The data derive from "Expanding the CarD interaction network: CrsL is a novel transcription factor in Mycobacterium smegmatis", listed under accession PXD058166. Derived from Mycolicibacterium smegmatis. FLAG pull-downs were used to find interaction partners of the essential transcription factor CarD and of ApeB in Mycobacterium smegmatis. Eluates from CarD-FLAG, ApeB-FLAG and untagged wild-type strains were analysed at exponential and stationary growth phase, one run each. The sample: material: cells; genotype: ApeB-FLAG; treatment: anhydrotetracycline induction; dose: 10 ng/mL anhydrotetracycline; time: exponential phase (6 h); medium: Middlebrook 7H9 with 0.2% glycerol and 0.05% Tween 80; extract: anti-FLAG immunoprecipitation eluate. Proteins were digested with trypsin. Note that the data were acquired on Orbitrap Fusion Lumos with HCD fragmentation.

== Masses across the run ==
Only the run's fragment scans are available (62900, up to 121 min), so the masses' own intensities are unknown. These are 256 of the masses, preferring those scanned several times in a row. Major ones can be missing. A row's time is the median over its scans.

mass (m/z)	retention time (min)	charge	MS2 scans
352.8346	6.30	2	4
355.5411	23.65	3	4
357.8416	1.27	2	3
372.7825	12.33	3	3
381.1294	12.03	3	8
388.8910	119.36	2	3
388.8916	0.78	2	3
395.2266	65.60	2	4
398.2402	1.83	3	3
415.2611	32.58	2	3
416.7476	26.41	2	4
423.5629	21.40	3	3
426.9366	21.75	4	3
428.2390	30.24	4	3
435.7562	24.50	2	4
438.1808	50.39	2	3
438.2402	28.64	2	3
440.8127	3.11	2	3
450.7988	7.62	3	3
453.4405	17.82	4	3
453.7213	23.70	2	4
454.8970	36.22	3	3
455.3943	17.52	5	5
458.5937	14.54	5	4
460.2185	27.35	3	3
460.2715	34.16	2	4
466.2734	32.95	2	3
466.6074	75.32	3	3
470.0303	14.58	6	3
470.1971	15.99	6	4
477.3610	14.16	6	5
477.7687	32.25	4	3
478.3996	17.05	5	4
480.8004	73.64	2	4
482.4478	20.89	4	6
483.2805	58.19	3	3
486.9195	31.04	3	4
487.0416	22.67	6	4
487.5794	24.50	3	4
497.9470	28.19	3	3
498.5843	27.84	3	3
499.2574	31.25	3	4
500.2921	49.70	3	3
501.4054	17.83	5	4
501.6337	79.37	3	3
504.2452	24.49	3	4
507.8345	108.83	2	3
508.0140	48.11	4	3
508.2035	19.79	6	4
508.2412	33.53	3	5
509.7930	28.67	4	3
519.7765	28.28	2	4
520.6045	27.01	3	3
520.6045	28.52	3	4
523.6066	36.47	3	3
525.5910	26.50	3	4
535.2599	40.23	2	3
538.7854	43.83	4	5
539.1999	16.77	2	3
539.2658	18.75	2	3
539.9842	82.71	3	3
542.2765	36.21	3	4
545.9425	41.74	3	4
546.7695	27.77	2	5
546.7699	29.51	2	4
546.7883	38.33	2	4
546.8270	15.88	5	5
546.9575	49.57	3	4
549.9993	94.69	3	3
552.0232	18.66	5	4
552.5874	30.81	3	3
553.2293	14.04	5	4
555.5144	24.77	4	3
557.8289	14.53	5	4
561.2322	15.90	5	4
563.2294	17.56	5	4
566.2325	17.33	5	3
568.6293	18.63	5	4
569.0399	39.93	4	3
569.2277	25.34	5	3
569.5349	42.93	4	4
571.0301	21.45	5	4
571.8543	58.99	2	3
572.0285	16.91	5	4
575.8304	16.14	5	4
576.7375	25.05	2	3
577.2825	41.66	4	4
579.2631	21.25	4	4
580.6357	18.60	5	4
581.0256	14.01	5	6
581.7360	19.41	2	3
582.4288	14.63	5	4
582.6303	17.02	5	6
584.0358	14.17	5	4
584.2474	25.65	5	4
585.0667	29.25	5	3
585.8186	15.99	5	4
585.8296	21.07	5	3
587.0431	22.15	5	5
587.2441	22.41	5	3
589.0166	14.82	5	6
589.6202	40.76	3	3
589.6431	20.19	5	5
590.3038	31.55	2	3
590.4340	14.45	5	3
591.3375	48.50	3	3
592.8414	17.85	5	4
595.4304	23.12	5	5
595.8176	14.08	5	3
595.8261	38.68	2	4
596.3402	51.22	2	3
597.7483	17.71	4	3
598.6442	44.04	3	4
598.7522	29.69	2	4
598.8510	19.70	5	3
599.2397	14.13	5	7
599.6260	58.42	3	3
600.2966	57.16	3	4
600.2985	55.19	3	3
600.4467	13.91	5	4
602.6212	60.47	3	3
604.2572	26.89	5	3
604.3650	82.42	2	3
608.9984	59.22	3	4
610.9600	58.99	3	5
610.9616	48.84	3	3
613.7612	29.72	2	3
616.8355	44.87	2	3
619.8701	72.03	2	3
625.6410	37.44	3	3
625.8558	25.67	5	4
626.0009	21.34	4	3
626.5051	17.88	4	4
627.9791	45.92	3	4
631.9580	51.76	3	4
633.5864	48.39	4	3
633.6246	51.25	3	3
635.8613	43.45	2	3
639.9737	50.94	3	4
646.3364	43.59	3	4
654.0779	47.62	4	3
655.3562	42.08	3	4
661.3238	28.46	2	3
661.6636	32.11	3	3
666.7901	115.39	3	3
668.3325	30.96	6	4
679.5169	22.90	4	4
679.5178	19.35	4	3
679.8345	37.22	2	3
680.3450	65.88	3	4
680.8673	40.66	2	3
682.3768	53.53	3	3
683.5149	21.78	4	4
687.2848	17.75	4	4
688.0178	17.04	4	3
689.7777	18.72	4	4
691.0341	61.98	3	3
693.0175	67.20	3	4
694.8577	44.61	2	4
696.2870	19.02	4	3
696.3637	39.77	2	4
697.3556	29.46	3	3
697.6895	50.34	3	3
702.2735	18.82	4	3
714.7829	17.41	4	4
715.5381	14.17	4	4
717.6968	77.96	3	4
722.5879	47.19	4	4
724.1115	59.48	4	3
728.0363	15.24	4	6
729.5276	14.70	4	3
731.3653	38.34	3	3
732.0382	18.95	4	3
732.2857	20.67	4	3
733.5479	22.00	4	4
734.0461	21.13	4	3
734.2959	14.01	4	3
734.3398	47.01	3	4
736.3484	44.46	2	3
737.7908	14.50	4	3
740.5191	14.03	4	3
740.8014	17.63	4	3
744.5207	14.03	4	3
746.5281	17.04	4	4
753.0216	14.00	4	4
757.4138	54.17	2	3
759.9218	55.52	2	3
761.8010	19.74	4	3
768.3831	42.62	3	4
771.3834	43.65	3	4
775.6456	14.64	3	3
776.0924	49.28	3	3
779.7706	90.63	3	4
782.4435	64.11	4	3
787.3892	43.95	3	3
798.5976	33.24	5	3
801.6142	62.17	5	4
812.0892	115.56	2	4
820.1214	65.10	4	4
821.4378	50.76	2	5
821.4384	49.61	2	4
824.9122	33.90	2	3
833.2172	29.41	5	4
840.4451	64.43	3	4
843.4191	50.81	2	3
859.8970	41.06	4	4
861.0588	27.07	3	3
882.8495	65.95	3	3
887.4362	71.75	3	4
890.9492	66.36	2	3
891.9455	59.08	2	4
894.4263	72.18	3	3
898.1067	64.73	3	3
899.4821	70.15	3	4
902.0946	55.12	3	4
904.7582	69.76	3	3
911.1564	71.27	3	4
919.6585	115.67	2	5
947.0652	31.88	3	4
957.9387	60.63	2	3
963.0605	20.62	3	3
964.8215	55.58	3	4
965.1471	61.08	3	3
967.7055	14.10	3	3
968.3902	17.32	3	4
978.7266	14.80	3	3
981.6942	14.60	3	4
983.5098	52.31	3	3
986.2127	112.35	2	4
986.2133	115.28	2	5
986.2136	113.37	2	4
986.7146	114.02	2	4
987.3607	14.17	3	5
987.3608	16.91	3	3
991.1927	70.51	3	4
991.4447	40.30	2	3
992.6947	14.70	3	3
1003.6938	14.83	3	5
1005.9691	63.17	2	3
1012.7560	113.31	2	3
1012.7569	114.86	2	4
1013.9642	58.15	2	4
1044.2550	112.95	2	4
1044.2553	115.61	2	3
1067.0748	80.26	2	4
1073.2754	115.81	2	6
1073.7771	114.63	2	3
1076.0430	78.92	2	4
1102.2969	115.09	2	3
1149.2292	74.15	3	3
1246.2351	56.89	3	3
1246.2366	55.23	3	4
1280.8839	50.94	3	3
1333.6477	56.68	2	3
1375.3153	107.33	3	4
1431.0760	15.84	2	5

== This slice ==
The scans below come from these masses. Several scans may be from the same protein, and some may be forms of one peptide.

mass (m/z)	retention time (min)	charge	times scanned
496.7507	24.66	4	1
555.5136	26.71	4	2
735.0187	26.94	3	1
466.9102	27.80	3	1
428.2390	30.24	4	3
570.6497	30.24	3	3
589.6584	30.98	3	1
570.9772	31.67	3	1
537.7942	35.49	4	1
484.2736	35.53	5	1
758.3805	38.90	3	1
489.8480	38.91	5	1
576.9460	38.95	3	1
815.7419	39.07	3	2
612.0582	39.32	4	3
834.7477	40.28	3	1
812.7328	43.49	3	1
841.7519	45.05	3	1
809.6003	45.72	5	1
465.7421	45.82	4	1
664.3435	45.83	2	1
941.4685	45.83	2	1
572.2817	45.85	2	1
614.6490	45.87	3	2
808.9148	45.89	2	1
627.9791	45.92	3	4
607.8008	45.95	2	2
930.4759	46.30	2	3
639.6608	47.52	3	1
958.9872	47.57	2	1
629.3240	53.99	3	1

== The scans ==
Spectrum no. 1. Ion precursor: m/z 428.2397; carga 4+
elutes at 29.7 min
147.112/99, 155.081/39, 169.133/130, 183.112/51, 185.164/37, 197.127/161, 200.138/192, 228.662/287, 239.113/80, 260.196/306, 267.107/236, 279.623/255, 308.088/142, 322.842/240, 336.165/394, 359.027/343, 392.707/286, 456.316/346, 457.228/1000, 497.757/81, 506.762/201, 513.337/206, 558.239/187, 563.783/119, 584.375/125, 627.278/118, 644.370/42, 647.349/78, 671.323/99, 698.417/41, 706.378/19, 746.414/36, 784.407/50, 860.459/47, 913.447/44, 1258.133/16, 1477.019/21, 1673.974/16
Top hit: HEPGHLIEVNAGPVLK (confidence 0.99)
Peak assignments:
147.112 y1
155.081 int. PG
169.133 int. PV-CO
197.127 int. PV
228.662 y4++
239.113 a2
260.196 y2
267.107 b2
279.623 b5++
336.165 b6++
392.707 b7++
456.316 y4
457.228 b8++
497.757 b9-H2O++
506.762 b9++
513.337 y5
558.239 b5
563.783 b10++
584.375 y6
647.349 int. PGHLIE
671.323 b6
698.417 y7
784.407 b7
913.447 b8

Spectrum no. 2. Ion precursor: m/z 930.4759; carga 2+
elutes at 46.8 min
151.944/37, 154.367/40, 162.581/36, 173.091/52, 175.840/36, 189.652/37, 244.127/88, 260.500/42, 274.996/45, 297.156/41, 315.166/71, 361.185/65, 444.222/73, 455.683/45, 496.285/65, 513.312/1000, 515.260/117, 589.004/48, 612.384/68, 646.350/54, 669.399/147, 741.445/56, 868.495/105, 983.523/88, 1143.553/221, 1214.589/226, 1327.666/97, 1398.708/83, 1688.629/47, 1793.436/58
Top hit: TAAAFALAC[Carbamidomethyl]DQAGVPLQR (confidence 0.99)
Peak assignments:
173.091 b2
244.127 b3
297.156 b4-H2O
315.166 b4
361.185 int. AAAF
444.222 b5-H2O
496.285 y4-NH3
513.312 y4
515.260 b6-H2O
612.384 y5
646.350 b7
669.399 y6
868.495 y8
983.523 y9
1143.553 y10
1214.589 y11
1327.666 y12
1398.708 y13

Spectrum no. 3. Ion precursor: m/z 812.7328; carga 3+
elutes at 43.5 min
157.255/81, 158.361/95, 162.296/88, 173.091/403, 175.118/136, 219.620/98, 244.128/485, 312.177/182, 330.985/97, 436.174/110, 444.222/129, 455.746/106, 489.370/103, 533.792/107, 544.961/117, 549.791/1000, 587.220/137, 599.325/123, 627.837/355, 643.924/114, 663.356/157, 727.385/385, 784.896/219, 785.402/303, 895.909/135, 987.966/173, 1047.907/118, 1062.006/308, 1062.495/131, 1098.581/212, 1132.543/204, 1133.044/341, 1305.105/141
Top hit: TAAAFALAC[Trioxidation]DQAGVPLQRYEHR (confidence 0.85)
Peak assignments:
173.091 b2
175.118 y1
244.128 b3
312.177 y2
444.222 b5-H2O
549.791 y8++
599.325 y9++
627.837 y10++
663.356 y11++
727.385 y12++
784.896 y13++
785.402 y13++ isotope
895.909 y15++
987.966 y17++
1098.581 y8
1132.543 y20++
1133.044 y20++ isotope

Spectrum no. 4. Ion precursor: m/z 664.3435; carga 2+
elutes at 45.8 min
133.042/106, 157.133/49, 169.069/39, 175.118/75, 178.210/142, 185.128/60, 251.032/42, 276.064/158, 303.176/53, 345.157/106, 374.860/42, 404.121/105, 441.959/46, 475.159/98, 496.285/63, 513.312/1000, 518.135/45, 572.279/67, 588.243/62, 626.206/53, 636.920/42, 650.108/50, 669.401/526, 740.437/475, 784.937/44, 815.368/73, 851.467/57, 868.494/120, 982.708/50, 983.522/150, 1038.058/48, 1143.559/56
Relative to scan 2, the neutral mass is about 532.26 Da lighter. Shared peaks include that scan's y4, y6, y8, y9 and y10.
Top hit: LAC[Carbamidomethyl]DQAGVPLQR (confidence 0.99)
Peak assignments:
133.042 Imm-C(cam)
157.133 a2
175.118 y1
185.128 b2
276.064 int. C[Carbamidomethyl]D
303.176 y2
345.157 b3
404.121 int. C[Carbamidomethyl]DQ
475.159 int. AC[Carbamidomethyl]DQ
496.285 y4-NH3
513.312 y4
572.279 y10++
588.243 b5
669.401 y6
740.437 y7
815.368 b8
851.467 y8-NH3
868.494 y8
983.522 y9
1143.559 y10

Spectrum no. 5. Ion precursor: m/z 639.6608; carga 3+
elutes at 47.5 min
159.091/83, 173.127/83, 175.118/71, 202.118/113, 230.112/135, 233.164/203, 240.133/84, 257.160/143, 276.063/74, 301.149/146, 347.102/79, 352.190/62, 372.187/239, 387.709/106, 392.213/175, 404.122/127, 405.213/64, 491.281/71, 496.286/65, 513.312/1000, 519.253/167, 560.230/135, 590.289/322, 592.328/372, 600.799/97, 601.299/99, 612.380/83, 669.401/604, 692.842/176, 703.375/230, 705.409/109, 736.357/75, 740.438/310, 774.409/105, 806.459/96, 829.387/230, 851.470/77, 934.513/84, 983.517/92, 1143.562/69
Relative to scan 2, this peptide measures about 57.02 Da heavier. Shared peaks include that scan's y4, y5, y6, y9 and y10. Shifted by that mass: scan 2's b2 to 230.112, b3 to 301.149, b4 to 372.187, b7 to 703.375.
Top hit: [Carbamidomethyl]-TAAAFALAC[Carbamidomethyl]DQAGVPLQR (confidence 0.70)
Peak assignments:
175.118 y1
202.118 a2
230.112 b2
257.160 y4++
276.063 int. C[Carbamidomethyl]D
301.149 b3
347.102 int. AC[Carbamidomethyl]D
372.187 b4
404.122 int. C[Carbamidomethyl]DQ
496.286 y4-NH3
513.312 y4
519.253 b5
590.289 b6
612.380 y5
669.401 y6
703.375 b7
740.438 y7
774.409 b8
851.470 y8-NH3
983.517 y9
1143.562 y10

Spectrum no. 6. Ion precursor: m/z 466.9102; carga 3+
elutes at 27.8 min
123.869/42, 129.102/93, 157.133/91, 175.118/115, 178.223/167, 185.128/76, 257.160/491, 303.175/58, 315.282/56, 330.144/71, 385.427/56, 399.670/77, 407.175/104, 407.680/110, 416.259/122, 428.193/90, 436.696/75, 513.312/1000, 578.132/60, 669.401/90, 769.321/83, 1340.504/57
Relative to scan 4, the neutral mass is about 71.04 Da heavier. The peaks in common include that scan's y1, y2, y4 and y6.
Top hit: ALAC[Carbamidomethyl]DQAGVPLQR (confidence 0.99)
Peak assignments:
157.133 a2
175.118 y1
185.128 b2
257.160 y4++
303.175 y2
416.259 y3
513.312 y4
669.401 y6
769.321 b8-H2O

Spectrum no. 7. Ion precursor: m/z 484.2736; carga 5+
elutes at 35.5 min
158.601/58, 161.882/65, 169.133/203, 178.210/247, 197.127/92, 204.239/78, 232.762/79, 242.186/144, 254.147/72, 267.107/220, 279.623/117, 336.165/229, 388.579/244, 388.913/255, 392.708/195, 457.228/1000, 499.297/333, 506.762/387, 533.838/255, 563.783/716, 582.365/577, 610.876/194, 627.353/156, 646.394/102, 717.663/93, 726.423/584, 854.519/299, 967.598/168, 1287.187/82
Relative to scan 1, the neutral mass is about 707.40 Da heavier. Shared peaks include scan 1's b2, b5++, b6++, b7++, b8++, b9++ and b10++. Moved by the same mass, divided by the ion's charge: that scan's y1 to 854.519 (y7 here), y2 to 967.598 (y8 here), y4++ to 582.365 (y10++ here).
Top hit: HEPGHLIEVNAGPVLKVQPNLR (confidence 0.99)
Peak assignments:
169.133 int. PV-CO
197.127 int. PV
242.186 int. LK
254.147 int. GPV
267.107 b2
279.623 b5++
336.165 b6++
388.579 y10+++
388.913 y10+++ isotope
392.708 b7++
457.228 b8++
499.297 y4
506.762 b9++
533.838 y9++
563.783 b10++
582.365 y10++
610.876 y11++
627.353 y5
646.394 y12++
726.423 y6
854.519 y7
967.598 y8

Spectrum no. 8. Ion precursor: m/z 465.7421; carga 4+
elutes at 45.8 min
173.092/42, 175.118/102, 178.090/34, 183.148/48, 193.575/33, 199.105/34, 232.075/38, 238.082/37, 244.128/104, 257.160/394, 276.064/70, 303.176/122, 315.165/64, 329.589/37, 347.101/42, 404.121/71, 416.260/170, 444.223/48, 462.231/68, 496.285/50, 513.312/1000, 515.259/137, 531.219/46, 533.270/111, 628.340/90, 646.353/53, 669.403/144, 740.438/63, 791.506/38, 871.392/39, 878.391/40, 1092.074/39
Same neutral mass as scan 2, in a different charge state. Shared peaks include that scan's b2, b3, b4, b7, y4 and y6.
Top hit: TAAAFALAC[Carbamidomethyl]DQAGVPLQR (confidence 0.99)
Peak assignments:
173.092 b2
175.118 y1
232.075 int. AC[Carbamidomethyl]
244.128 b3
257.160 y4++
276.064 int. C[Carbamidomethyl]D
303.176 y2
315.165 b4
347.101 int. AC[Carbamidomethyl]D
404.121 int. C[Carbamidomethyl]DQ
416.260 y3
444.223 b5-H2O
462.231 b5
496.285 y4-NH3
513.312 y4
515.259 b6-H2O
533.270 b6
628.340 b7-H2O
646.353 b7
669.403 y6
740.438 y7

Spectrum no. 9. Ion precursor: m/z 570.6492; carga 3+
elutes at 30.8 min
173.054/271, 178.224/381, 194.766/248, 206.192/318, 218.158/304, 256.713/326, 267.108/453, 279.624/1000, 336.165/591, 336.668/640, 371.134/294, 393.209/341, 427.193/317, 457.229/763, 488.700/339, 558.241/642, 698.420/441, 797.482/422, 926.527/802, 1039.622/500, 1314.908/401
The same neutral mass as scan 1, in a different charge state. Shared peaks include that scan's b2, b5, b5++, b6++, b8++ and y7.
Top hit: HEPGHLIEVNAGPVLK (confidence 0.90)
Peak assignments:
267.108 b2
279.624 b5++
336.165 b6++
457.229 b8++
558.241 b5
698.420 y7
797.482 y8
926.527 y9
1039.622 y10

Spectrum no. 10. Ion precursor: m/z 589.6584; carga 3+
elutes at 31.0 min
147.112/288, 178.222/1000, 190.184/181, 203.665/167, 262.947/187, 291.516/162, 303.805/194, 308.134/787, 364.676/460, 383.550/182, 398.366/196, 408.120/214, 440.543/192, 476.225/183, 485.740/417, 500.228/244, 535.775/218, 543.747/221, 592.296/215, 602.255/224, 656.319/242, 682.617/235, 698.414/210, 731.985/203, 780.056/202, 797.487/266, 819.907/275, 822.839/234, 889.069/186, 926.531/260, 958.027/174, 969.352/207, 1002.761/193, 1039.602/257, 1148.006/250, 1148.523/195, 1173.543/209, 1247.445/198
Top hit: HEPGH[Carbamidomethyl]LIEVNAGPVLK (confidence 0.25); or H[Carbamidomethyl]EPGHLIEVNAGPVLK (confidence 0.20); or [Carbamidomethyl]-HEPGHLIEVNAGPVLK (confidence 0.20)
Peak assignments, assuming the first:
147.112 y1
308.134 b5++
364.676 b6++
485.740 b8++
592.296 b10++
656.319 b12++
698.414 y7
797.487 y8
926.531 y9
1039.602 y10

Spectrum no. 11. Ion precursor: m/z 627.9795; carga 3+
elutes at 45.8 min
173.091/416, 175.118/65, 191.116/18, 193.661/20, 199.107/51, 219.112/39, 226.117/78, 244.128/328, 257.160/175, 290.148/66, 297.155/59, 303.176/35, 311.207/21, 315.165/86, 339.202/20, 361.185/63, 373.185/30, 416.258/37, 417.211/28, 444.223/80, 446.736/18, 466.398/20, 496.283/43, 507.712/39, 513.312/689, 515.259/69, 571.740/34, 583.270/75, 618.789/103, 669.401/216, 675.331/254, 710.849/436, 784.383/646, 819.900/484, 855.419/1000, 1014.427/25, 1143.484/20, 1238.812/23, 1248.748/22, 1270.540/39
Against scan 8, the neutral mass is about 21.98 Da heavier. The peaks in common include that scan's b3, b4, y1, y2, y3, y4, y4++ and y6.
Top hit: TAAAFALAC[Carbamidomethyl]DQAGVPLQR, carrying a sodium ion in place of a proton (+21.982 Da) at an undetermined site (confidence 0.90)
Peak assignments:
173.091 b2
175.118 y1
191.116 int. AF-CO
219.112 int. AF
226.117 b3-H2O
244.128 b3
257.160 y4++
290.148 int. AAF
297.155 b4-H2O
303.176 y2
315.165 b4
339.202 int. PLQ
361.185 int. AAAF
416.258 y3
444.223 b5-H2O
496.283 y4-NH3
513.312 y4
515.259 b6-H2O
583.270 y10++
618.789 y11++
669.401 y6
675.331 y12++
710.849 y13++
784.383 y14++
819.900 y15++
855.419 y16++
1014.427 b10
1270.540 b13

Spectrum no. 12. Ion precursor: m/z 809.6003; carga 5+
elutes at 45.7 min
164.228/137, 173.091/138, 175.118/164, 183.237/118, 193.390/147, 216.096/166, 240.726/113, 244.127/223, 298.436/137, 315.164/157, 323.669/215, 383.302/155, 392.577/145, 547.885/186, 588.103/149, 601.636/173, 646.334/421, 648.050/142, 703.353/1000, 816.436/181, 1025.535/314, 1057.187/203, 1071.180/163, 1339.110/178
Against scan 8, the neutral mass is about 2184.03 Da heavier. The peaks in common include scan 8's b2, b3, b4 and y1.
Top hit: TAAAFALAC[Carbamidomethyl]DQAGVPLQRYEHRADLPC[Carbamidomethyl]GSTIGPMTAAR (confidence 0.60)
Peak assignments:
173.091 b2
175.118 y1
244.127 b3
315.164 b4
323.669 y6++
646.334 y6
703.353 y7
816.436 y8

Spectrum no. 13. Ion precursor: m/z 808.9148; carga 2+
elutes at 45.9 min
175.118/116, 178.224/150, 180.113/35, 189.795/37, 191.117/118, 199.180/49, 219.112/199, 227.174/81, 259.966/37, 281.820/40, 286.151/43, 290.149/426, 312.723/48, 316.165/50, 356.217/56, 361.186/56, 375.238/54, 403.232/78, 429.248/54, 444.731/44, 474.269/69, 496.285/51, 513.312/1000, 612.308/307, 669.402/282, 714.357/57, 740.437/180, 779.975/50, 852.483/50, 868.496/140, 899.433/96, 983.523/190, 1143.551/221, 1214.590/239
Relative to scan 6, this peptide measures about 218.11 Da heavier. Shared peaks include scan 6's y1, y4 and y6. Shifted by that mass: scan 6's b2 to 403.232 (b4 here).
Top hit: AFALAC[Carbamidomethyl]DQAGVPLQR (confidence 0.99)
Peak assignments:
175.118 y1
191.117 a2
219.112 b2
286.151 y2-NH3
290.149 b3
375.238 a4
403.232 b4
474.269 b5
496.285 y4-NH3
513.312 y4
669.402 y6
740.437 y7
868.496 y8
983.523 y9
1143.551 y10
1214.590 y11

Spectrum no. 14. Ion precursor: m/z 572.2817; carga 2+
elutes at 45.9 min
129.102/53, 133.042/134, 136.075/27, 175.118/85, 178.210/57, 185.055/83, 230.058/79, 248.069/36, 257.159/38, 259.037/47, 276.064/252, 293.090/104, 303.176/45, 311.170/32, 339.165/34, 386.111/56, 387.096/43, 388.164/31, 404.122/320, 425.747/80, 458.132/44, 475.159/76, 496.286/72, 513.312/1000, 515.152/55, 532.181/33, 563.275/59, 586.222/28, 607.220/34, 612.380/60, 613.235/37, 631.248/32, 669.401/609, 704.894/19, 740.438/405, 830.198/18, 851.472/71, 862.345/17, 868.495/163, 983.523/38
Compared with scan 4, the neutral mass is about 184.12 Da lighter. Recurring here: that scan's y1, y2, y4, y6, y7, y8 and y9. Moved by the same mass: that scan's b5 to 404.122 (b3 here), b8 to 631.248 (b6 here).
Top hit: C[Carbamidomethyl]DQAGVPLQR (confidence 0.99)
Peak assignments:
133.042 a1
175.118 y1
248.069 a2
276.064 b2
303.176 y2
386.111 b3-H2O
387.096 b3-NH3
404.122 b3
458.132 b4-NH3
475.159 b4
496.286 y4-NH3
513.312 y4
515.152 b5-NH3
532.181 b5
563.275 prec-H2O++
612.380 y5
613.235 b6-H2O
631.248 b6
669.401 y6
740.438 y7
851.472 y8-NH3
868.495 y8
983.523 y9

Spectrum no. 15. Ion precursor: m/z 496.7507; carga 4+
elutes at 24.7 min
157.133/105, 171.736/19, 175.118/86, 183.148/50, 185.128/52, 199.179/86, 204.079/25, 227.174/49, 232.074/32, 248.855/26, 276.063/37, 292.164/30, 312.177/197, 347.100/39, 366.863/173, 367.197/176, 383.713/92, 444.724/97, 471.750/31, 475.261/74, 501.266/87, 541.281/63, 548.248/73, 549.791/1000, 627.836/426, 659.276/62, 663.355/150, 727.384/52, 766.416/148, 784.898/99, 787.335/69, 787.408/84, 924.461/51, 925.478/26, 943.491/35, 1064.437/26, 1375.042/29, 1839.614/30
Relative to scan 6, this peptide measures about 585.26 Da heavier. The peaks in common include scan 6's b2 and y1. Moved by the same mass, divided by the ion's charge: scan 6's y4++ to 549.791 (y8++ here).
Top hit: ALAC[Carbamidomethyl]DQAGVPLQRYEHR (confidence 0.99)
Peak assignments:
157.133 a2
175.118 y1
185.128 b2
204.079 int. AC[Carbamidomethyl]-CO
232.074 int. AC[Carbamidomethyl]
276.063 int. C[Carbamidomethyl]D
312.177 y2
347.100 int. AC[Carbamidomethyl]D
366.863 y8+++
367.197 y8+++ isotope
444.724 y6++
501.266 y7++
541.281 y8-NH3++
549.791 y8++
627.836 y10++
659.276 b6
663.355 y11++
727.384 y12++
784.898 y13++
787.335 b8
787.408 int. PLQRYE

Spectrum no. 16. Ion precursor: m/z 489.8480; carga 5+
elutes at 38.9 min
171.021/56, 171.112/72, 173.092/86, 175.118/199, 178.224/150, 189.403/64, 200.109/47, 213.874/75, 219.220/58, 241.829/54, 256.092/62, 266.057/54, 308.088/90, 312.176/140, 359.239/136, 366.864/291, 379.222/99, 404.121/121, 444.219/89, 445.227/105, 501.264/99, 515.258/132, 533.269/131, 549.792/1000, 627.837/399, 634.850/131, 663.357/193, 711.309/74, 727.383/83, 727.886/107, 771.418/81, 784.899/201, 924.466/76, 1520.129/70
Compared with scan 3, the neutral mass is about 9.03 Da heavier. Recurring here: that scan's b2, y1, y2, y8++, y10++, y11++, y12++ and y13++.
Top hit: TAAAFALAC[Carbamidomethyl]DQAGVPLQRYEHR (confidence 0.90)
Peak assignments:
173.092 b2
175.118 y1
312.176 y2
366.864 y8+++
404.121 int. C[Carbamidomethyl]DQ
444.219 b5-H2O
501.264 y7++
515.258 b6-H2O
533.269 b6
549.792 y8++
627.837 y10++
663.357 y11++
727.383 y12++
727.886 y12++ isotope
784.899 y13++

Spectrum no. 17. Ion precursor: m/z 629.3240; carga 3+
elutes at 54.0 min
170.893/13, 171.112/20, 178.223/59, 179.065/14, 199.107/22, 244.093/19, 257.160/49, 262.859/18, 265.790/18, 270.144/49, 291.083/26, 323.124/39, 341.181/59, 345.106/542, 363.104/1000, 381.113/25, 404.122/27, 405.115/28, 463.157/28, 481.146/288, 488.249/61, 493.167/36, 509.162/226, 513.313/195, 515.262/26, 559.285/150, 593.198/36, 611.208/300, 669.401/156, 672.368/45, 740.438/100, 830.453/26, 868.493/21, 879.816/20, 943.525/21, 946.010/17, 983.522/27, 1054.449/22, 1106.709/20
Compared with scan 8, the neutral mass is about 26.01 Da heavier. Recurring here: that scan's y4, y4++, y6 and y7. Moved by the same mass: that scan's b2 to 199.107, b3 to 270.144, b4 to 341.181, b5 to 488.249, b6 to 559.285.
Top hit: [Delta:H(2)C(2)]-TAAAFALAC[Carbamidomethyl]DQAGVPLQR (confidence 0.90)
Peak assignments:
171.112 a2
199.107 b2
257.160 y4++
270.144 b3
341.181 b4
404.122 int. C[Carbamidomethyl]DQ
488.249 b5
513.313 y4
559.285 b6
669.401 y6
672.368 b7
740.438 y7
868.493 y8
983.522 y9

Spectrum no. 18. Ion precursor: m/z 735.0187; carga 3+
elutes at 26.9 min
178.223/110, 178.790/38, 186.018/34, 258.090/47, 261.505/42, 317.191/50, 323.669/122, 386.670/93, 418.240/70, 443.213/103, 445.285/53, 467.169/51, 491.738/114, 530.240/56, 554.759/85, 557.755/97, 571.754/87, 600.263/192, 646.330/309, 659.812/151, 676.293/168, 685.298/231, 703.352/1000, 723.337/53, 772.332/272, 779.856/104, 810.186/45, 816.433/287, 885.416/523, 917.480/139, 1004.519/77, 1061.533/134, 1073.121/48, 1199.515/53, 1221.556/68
Top hit: YEHRADLPC[Carbamidomethyl]GSTIGPMTAAR (confidence 0.99)
Peak assignments:
258.090 int. PC[Carbamidomethyl]
317.191 y3
323.669 y6++
386.670 b6++
418.240 y4
443.213 b7++
491.738 b8++
571.754 b9++
600.263 b10++
646.330 y6
659.812 y13++
685.298 b12-H2O++
703.352 y7
772.332 b6
816.433 y8
885.416 b7
917.480 y9
1004.519 y10
1061.533 y11
1199.515 b10
1221.556 y12

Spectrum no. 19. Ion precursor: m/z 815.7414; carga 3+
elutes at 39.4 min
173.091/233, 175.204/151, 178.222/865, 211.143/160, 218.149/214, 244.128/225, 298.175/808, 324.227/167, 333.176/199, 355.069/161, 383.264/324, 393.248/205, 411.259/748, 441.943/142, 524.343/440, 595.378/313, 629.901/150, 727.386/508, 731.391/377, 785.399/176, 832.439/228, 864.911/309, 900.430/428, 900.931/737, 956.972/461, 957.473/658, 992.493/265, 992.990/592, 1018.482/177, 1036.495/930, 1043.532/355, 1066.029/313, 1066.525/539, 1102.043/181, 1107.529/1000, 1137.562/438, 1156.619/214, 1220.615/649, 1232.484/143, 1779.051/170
Relative to scan 3, the neutral mass is about 9.03 Da heavier. Recurring here: that scan's b2, b3 and y12++. Moved by the same mass, divided by the ion's charge: that scan's y15++ to 900.430, y17++ to 992.493.
Top hit: TAAAFALAC[Carbamidomethyl]DQAGVPLQRYEHR (confidence 0.90)
Peak assignments:
173.091 b2
244.128 b3
727.386 y12++
864.911 y14++
900.430 y15++
900.931 y15++ isotope
956.972 y16++
957.473 y16++ isotope
992.493 y17++
992.990 y17++ isotope
1066.029 y18++
1066.525 y18++ isotope
Another precursor seems to contribute: SPILLAGM[Oxidation]TPTTVDAK [z=2] - y2 218.149, b3 298.175, y3 333.176, b4 411.259, b5 524.343, b6 595.378, y7 731.391, y8 832.439, y10 1036.495, y11 1107.529, y12 1220.615

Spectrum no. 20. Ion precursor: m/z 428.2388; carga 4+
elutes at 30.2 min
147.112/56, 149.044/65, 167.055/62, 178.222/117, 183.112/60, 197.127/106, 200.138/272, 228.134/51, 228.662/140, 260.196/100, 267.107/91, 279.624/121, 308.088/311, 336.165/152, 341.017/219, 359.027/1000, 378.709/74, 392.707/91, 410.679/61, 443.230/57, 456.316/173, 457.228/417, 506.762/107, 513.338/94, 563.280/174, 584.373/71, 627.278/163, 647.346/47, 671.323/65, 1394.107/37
Same neutral mass as scan 9, at another charge. Recurring here: that scan's b2, b5++, b6++ and b8++.
Top hit: HEPGHLIEVNAGPVLK (confidence 0.99)
Peak assignments:
147.112 y1
228.662 y4++
260.196 y2
267.107 b2
279.624 b5++
336.165 b6++
392.707 b7++
456.316 y4
457.228 b8++
506.762 b9++
513.338 y5
584.373 y6
647.346 int. PGHLIE
671.323 b6

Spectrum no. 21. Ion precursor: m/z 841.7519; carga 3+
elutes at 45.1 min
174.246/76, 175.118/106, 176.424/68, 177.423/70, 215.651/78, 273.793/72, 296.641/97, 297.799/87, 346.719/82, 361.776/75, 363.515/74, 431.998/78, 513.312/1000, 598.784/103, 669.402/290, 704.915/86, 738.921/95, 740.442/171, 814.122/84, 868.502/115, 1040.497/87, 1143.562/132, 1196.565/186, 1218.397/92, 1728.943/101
Against scan 8, the neutral mass is about 663.29 Da heavier. Shared peaks include that scan's y1, y4, y6 and y7. Shifted by that mass: scan 8's b6 to 1196.565 (b12 here).
Top hit: YATDGRTAAAFALAC[Carbamidomethyl]DQAGVPLQR (confidence 0.90)
Peak assignments:
175.118 y1
513.312 y4
598.784 b12++
669.402 y6
740.442 y7
868.502 y8
1143.562 y10
1196.565 b12

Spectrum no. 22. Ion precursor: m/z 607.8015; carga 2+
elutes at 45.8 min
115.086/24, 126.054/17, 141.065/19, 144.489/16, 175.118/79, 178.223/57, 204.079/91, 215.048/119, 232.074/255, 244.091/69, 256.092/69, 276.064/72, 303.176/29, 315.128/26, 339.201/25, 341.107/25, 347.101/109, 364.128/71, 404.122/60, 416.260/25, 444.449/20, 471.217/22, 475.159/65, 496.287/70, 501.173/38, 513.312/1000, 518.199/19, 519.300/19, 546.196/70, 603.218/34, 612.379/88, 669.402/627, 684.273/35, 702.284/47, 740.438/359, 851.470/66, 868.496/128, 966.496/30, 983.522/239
Compared with scan 14, the neutral mass is about 71.04 Da heavier. Shared peaks include that scan's y1, y2, y4, y5, y6, y7, y8 and y9. Shifted by that mass: scan 14's b2 to 347.101 (b3 here), b3 to 475.159 (b4 here), b4 to 546.196 (b5 here), b5 to 603.218 (b6 here), b6 to 702.284 (b7 here).
Top hit: AC[Carbamidomethyl]DQAGVPLQR (confidence 0.99)
Peak assignments:
175.118 y1
204.079 a2
232.074 b2
244.091 int. DQ
276.064 int. C[Carbamidomethyl]D
303.176 y2
315.128 int. DQA
339.201 int. PLQ
347.101 b3
404.122 int. C[Carbamidomethyl]DQ
416.260 y3
475.159 b4
496.287 y4-NH3
513.312 y4
518.199 a5
546.196 b5
603.218 b6
612.379 y5
669.402 y6
684.273 b7-H2O
702.284 b7
740.438 y7
851.470 y8-NH3
868.496 y8
966.496 y9-NH3
983.522 y9

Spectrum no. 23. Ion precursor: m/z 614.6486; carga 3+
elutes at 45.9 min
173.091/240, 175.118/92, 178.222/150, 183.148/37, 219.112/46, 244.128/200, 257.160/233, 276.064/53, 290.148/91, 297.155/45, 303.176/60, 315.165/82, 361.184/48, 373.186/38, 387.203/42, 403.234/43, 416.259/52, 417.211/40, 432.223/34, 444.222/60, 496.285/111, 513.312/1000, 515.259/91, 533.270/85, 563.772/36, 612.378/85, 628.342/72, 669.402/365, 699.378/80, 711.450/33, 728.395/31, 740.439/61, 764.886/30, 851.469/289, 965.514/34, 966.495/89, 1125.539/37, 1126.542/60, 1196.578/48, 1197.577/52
Relative to scan 2, this peptide measures about 18.01 Da lighter. The peaks in common include scan 2's b2, b3, b4, y4, y5 and y6. Shifted by that mass: that scan's y9 to 965.514, y10 to 1125.539, y11 to 1196.578.
Top hit: TAAAFALAC[Carbamidomethyl]D[Dehydrated]QAGVPLQR (confidence 0.85)
Peak assignments:
173.091 b2
175.118 y1
219.112 int. AF
244.128 b3
257.160 y4++
290.148 int. AAF
297.155 b4-H2O
303.176 y2
315.165 b4
361.184 int. AAAF
403.234 int. AFAL
416.259 y3
444.222 b5-H2O
496.285 y4-NH3
513.312 y4
515.259 b6-H2O
533.270 b6
612.378 y5
628.342 b7-H2O
669.402 y6
699.378 b8-H2O
740.439 y7
851.469 y8-NH3
965.514 y9
1125.539 y10
1196.578 y11
1197.577 y11 isotope

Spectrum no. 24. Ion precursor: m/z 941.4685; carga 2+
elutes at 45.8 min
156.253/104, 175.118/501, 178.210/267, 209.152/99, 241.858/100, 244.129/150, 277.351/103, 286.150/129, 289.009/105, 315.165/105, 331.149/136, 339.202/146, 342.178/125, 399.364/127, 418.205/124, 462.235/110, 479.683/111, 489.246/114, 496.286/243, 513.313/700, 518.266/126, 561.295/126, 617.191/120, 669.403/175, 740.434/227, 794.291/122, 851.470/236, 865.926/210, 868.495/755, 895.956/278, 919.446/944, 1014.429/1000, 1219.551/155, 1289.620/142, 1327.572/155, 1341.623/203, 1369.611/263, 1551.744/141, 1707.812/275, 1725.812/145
Top hit: TAAAFALAC[Carbamidomethyl]DQAGVPLQR with a sodium ion in place of a proton (+21.982 Da); the site is not settled (confidence 0.40)
Peak assignments:
175.118 y1
244.129 b3
286.150 y2-NH3
315.165 b4
339.202 int. PLQ
462.235 b5
496.286 y4-NH3
513.313 y4
669.403 y6
740.434 y7
851.470 y8-NH3
868.495 y8
1014.429 b10
1219.551 y11-NH3
1341.623 a14
1369.611 b14
1707.812 b17

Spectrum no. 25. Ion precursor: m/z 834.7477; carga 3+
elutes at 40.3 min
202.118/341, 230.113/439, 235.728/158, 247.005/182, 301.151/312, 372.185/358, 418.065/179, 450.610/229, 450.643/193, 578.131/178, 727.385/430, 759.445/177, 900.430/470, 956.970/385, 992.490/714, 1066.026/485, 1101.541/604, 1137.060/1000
Top hit: [Carbamidomethyl]-TAAAFALAC[Carbamidomethyl]DQAGVPLQRYEHR (confidence 0.35)
Peak assignments:
202.118 a2
230.113 b2
301.151 b3
372.185 b4
727.385 y12++
900.430 y15++
956.970 y16++
992.490 y17++
1066.026 y18++
1101.541 y19++
1137.060 y20++

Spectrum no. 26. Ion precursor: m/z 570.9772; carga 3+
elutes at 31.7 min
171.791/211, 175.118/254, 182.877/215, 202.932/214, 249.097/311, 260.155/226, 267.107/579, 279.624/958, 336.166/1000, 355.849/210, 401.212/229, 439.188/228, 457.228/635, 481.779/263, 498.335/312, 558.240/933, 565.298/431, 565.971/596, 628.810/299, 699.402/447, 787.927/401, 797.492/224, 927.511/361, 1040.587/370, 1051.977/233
Against scan 1, this peptide measures about 0.98 Da heavier. Shared peaks include scan 1's b2, b5, b5++, b6++ and b8++. Shifted by that mass: scan 1's y7 to 699.402.
Top hit: HEPGHLIEVN[Deamidated]AGPVLK (confidence 0.75)
Peak assignments:
249.097 b2-H2O
267.107 b2
279.624 b5++
336.166 b6++
457.228 b8++
558.240 b5
565.298 prec-NH3+++
699.402 y7
927.511 y9
1040.587 y10

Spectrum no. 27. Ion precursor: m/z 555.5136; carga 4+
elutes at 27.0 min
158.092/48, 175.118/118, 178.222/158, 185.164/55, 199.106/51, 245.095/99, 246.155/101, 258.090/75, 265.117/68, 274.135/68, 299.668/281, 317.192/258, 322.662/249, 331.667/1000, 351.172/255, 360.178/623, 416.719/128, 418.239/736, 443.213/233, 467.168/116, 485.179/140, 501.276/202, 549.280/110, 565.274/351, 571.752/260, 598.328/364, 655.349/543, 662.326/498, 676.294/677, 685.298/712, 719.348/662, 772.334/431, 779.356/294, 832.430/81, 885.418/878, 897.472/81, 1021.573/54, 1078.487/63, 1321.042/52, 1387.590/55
Relative to scan 18, the neutral mass is about 15.99 Da heavier. The peaks in common include scan 18's b6, b7, b7++, b9++, y3 and y4. Shifted by that mass, divided by the ion's charge: that scan's y6 to 662.326, y6++ to 331.667, y7 to 719.348, y8 to 832.430.
Top hit: YEHRADLPC[Carbamidomethyl]GSTIGPM[Oxidation]TAAR (confidence 0.99)
Peak assignments:
158.092 y1-NH3
175.118 y1
245.095 int. PM[Oxidation]
246.155 y2
258.090 int. PC[Carbamidomethyl]
265.117 a2
274.135 y5-H2O++
299.668 y6-CH4SO++
317.192 y3
322.662 y6-H2O++
331.667 y6++
351.172 y7-H2O++
360.178 y7++
416.719 y8++
418.239 y4
443.213 b7++
501.276 y5-CH4SO
565.274 y5
571.752 b9++
598.328 y6-CH4SO
655.349 y7-CH4SO
662.326 y6
685.298 b12-H2O++
719.348 y7
772.334 b6
779.356 b14++
832.430 y8
885.418 b7
1387.590 b12

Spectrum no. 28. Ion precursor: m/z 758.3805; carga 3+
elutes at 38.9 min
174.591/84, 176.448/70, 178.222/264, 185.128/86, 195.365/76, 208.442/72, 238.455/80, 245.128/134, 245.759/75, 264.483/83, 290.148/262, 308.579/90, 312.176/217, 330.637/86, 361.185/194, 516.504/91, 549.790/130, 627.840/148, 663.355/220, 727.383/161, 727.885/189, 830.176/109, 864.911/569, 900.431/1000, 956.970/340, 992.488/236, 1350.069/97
Relative to scan 19, the neutral mass is about 172.08 Da lighter. Shared peaks include that scan's y12++, y14++, y15++, y16++ and y17++.
Top hit: AAFALAC[Carbamidomethyl]DQAGVPLQRYEHR (confidence 0.90)
Peak assignments:
185.128 int. AL
290.148 b3
312.176 y2
361.185 b4
549.790 y8++
627.840 y10++
663.355 y11++
727.383 y12++
727.885 y12++ isotope
864.911 y14++
900.431 y15++
956.970 y16++
992.488 y17++

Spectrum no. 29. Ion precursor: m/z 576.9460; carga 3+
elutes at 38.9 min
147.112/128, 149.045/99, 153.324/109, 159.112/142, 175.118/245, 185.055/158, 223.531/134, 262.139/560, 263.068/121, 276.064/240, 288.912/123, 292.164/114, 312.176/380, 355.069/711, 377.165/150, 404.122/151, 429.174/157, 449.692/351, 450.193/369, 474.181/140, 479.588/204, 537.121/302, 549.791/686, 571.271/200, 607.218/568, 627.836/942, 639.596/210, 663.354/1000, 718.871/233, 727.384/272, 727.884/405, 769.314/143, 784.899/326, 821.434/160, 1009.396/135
Against scan 15, this peptide measures about 255.16 Da lighter. Shared peaks include that scan's y1, y2, y8++, y10++, y11++, y12++ and y13++. Shifted by that mass: that scan's b6 to 404.122 (b3 here).
Top hit: C[Carbamidomethyl]DQAGVPLQRYEHR (confidence 0.99)
Peak assignments:
175.118 y1
276.064 b2
312.176 y2
404.122 b3
549.791 y8++
571.271 prec-NH3+++
627.836 y10++
663.354 y11++
718.871 y12-NH3++
727.384 y12++
727.884 y12++ isotope
784.899 y13++

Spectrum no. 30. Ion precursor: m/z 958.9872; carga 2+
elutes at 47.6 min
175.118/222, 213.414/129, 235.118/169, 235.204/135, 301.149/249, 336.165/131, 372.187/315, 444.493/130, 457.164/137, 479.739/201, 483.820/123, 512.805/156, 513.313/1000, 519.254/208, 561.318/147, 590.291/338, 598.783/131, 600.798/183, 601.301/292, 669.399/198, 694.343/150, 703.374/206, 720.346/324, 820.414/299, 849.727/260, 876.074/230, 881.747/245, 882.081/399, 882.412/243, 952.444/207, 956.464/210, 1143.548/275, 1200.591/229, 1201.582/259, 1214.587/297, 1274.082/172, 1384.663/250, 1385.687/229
Compared with scan 8, this peptide measures about 57.02 Da heavier. The peaks in common include scan 8's y1, y4 and y6. Shifted by that mass: that scan's b3 to 301.149, b4 to 372.187, b5 to 519.254, b6 to 590.291, b7 to 703.374.
Top hit: [Carbamidomethyl]-TAAAFALAC[Carbamidomethyl]DQAGVPLQR (confidence 0.75)
Peak assignments:
175.118 y1
301.149 b3
372.187 b4
513.313 y4
519.254 b5
590.291 b6
669.399 y6
703.374 b7
1143.548 y10
1214.587 y11

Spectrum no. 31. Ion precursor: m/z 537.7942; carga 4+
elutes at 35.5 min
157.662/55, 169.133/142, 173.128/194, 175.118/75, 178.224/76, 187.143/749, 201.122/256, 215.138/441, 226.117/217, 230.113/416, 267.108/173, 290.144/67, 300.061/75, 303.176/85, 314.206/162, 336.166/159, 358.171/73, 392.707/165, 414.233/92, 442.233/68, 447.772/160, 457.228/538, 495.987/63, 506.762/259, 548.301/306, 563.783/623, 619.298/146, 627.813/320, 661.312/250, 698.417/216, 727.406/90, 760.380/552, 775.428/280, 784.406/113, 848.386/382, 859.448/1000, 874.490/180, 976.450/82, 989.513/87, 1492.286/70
Relative to scan 7, this peptide measures about 269.18 Da lighter. The peaks in common include scan 7's b2, b6++, b7++, b8++, b9++ and b10++. Moved by the same mass, divided by the ion's charge: that scan's y4 to 230.113 (y2 here), y5 to 358.171 (y3 here), y8 to 698.417 (y6 here), y10++ to 447.772 (y8++ here).
Top hit: HEPGHLIEVNAGPVLKVQPN (confidence 0.99)
Peak assignments:
226.117 int. AGP
230.113 y2
267.108 b2
336.166 b6++
358.171 y3
392.707 b7++
447.772 y8++
457.228 b8++
506.762 b9++
563.783 b10++
619.298 b12-NH3++
627.813 b12++
698.417 y6
784.406 b7

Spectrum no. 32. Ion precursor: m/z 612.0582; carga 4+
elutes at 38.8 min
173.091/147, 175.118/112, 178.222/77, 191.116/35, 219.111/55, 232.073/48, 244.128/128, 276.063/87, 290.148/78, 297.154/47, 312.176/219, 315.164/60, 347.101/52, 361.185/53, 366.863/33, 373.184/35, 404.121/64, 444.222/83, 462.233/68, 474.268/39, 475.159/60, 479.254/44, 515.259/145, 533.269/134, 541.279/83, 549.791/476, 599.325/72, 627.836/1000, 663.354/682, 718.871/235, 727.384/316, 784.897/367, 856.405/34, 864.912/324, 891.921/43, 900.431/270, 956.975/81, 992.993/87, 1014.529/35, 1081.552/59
Same neutral mass as scan 16, at another charge and at about the same time. Recurring here: that scan's y1, y2, y8++, y8+++, y10++, y11++, y12++ and y13++.
Top hit: TAAAFALAC[Carbamidomethyl]DQAGVPLQRYEHR (confidence 0.99)
Peak assignments:
173.091 b2
175.118 y1
191.116 int. AF-CO
219.111 int. AF
232.073 int. AC[Carbamidomethyl]
244.128 b3
276.063 int. C[Carbamidomethyl]D
290.148 int. AAF
297.154 b4-H2O
312.176 y2
315.164 b4
347.101 int. AC[Carbamidomethyl]D
361.185 int. AAAF
366.863 y8+++
404.121 int. C[Carbamidomethyl]DQ
444.222 b5-H2O
462.233 b5
475.159 int. AC[Carbamidomethyl]DQ
515.259 b6-H2O
533.269 b6
541.279 y8-NH3++
549.791 y8++
599.325 y9++
627.836 y10++
663.354 y11++
718.871 y12-NH3++
727.384 y12++
784.897 y13++
856.405 y14-NH3++
864.912 y14++
891.921 y15-NH3++
900.431 y15++
956.975 y16++
1081.552 y8-NH3

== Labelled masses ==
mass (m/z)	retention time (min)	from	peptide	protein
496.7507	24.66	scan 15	ALAC[Carbamidomethyl]DQAGVPLQRYEHR	apeB
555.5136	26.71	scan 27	YEHRADLPC[Carbamidomethyl]GSTIGPM[Oxidation]TAAR	apeB
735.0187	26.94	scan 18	YEHRADLPC[Carbamidomethyl]GSTIGPMTAAR	apeB
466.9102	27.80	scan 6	ALAC[Carbamidomethyl]DQAGVPLQR	apeB
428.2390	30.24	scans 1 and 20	HEPGHLIEVNAGPVLK	apeB
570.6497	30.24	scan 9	HEPGHLIEVNAGPVLK	apeB
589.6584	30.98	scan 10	HEPGH[Carbamidomethyl]LIEVNAGPVLK (only a guess)	apeB, if the peptide is right
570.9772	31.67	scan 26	HEPGHLIEVN[Deamidated]AGPVLK (uncertain)	apeB, if the peptide is right
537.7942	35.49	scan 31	HEPGHLIEVNAGPVLKVQPN	apeB
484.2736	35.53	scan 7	HEPGHLIEVNAGPVLKVQPNLR	apeB
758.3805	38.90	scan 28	AAFALAC[Carbamidomethyl]DQAGVPLQRYEHR	apeB
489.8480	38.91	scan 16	TAAAFALAC[Carbamidomethyl]DQAGVPLQRYEHR	apeB
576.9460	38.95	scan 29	C[Carbamidomethyl]DQAGVPLQRYEHR	apeB
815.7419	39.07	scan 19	TAAAFALAC[Carbamidomethyl]DQAGVPLQRYEHR	apeB
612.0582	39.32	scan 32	TAAAFALAC[Carbamidomethyl]DQAGVPLQRYEHR	apeB
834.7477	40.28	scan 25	[Carbamidomethyl]-TAAAFALAC[Carbamidomethyl]DQAGVPLQRYEHR (only a guess)	apeB, if the peptide is right
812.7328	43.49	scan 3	TAAAFALAC[Trioxidation]DQAGVPLQRYEHR	apeB
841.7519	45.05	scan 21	YATDGRTAAAFALAC[Carbamidomethyl]DQAGVPLQR	apeB
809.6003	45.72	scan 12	TAAAFALAC[Carbamidomethyl]DQAGVPLQRYEHRADLPC[Carbamidomethyl]GSTIGPMTAAR (uncertain)	apeB, if the peptide is right
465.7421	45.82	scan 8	TAAAFALAC[Carbamidomethyl]DQAGVPLQR	apeB
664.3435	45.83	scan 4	LAC[Carbamidomethyl]DQAGVPLQR	apeB
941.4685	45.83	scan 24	TAAAFALAC[Carbamidomethyl]DQAGVPLQR, carrying a sodium ion in place of a proton (+21.982 Da) at an undetermined site (only a guess)	apeB, if the peptide is right
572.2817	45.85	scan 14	C[Carbamidomethyl]DQAGVPLQR	apeB
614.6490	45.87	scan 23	TAAAFALAC[Carbamidomethyl]D[Dehydrated]QAGVPLQR	apeB
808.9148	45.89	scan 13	AFALAC[Carbamidomethyl]DQAGVPLQR	apeB
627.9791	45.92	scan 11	TAAAFALAC[Carbamidomethyl]DQAGVPLQR with a sodium ion in place of a proton (+21.982 Da); the site is not settled	apeB
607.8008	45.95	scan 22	AC[Carbamidomethyl]DQAGVPLQR	apeB
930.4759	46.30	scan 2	TAAAFALAC[Carbamidomethyl]DQAGVPLQR	apeB
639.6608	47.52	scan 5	[Carbamidomethyl]-TAAAFALAC[Carbamidomethyl]DQAGVPLQR (uncertain)	apeB, if the peptide is right
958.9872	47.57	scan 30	[Carbamidomethyl]-TAAAFALAC[Carbamidomethyl]DQAGVPLQR (uncertain)	apeB, if the peptide is right
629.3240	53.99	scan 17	[Delta:H(2)C(2)]-TAAAFALAC[Carbamidomethyl]DQAGVPLQR	apeB

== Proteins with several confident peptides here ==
- Scans 1, 2, 3, 4, 6, 7, 8, 9, 11, 13, 14, 15, 16, 17, 18, 19, 20, 21, 22, 23, 27, 28, 29, 31 and 32: 15 peptides of Probable M18 family aminopeptidase 2 (apeB, I7FLC6). These scans cover residues 315-380 of its 421 residues. Scans 5, 10, 12, 24, 25, 26 and 30 may belong here too.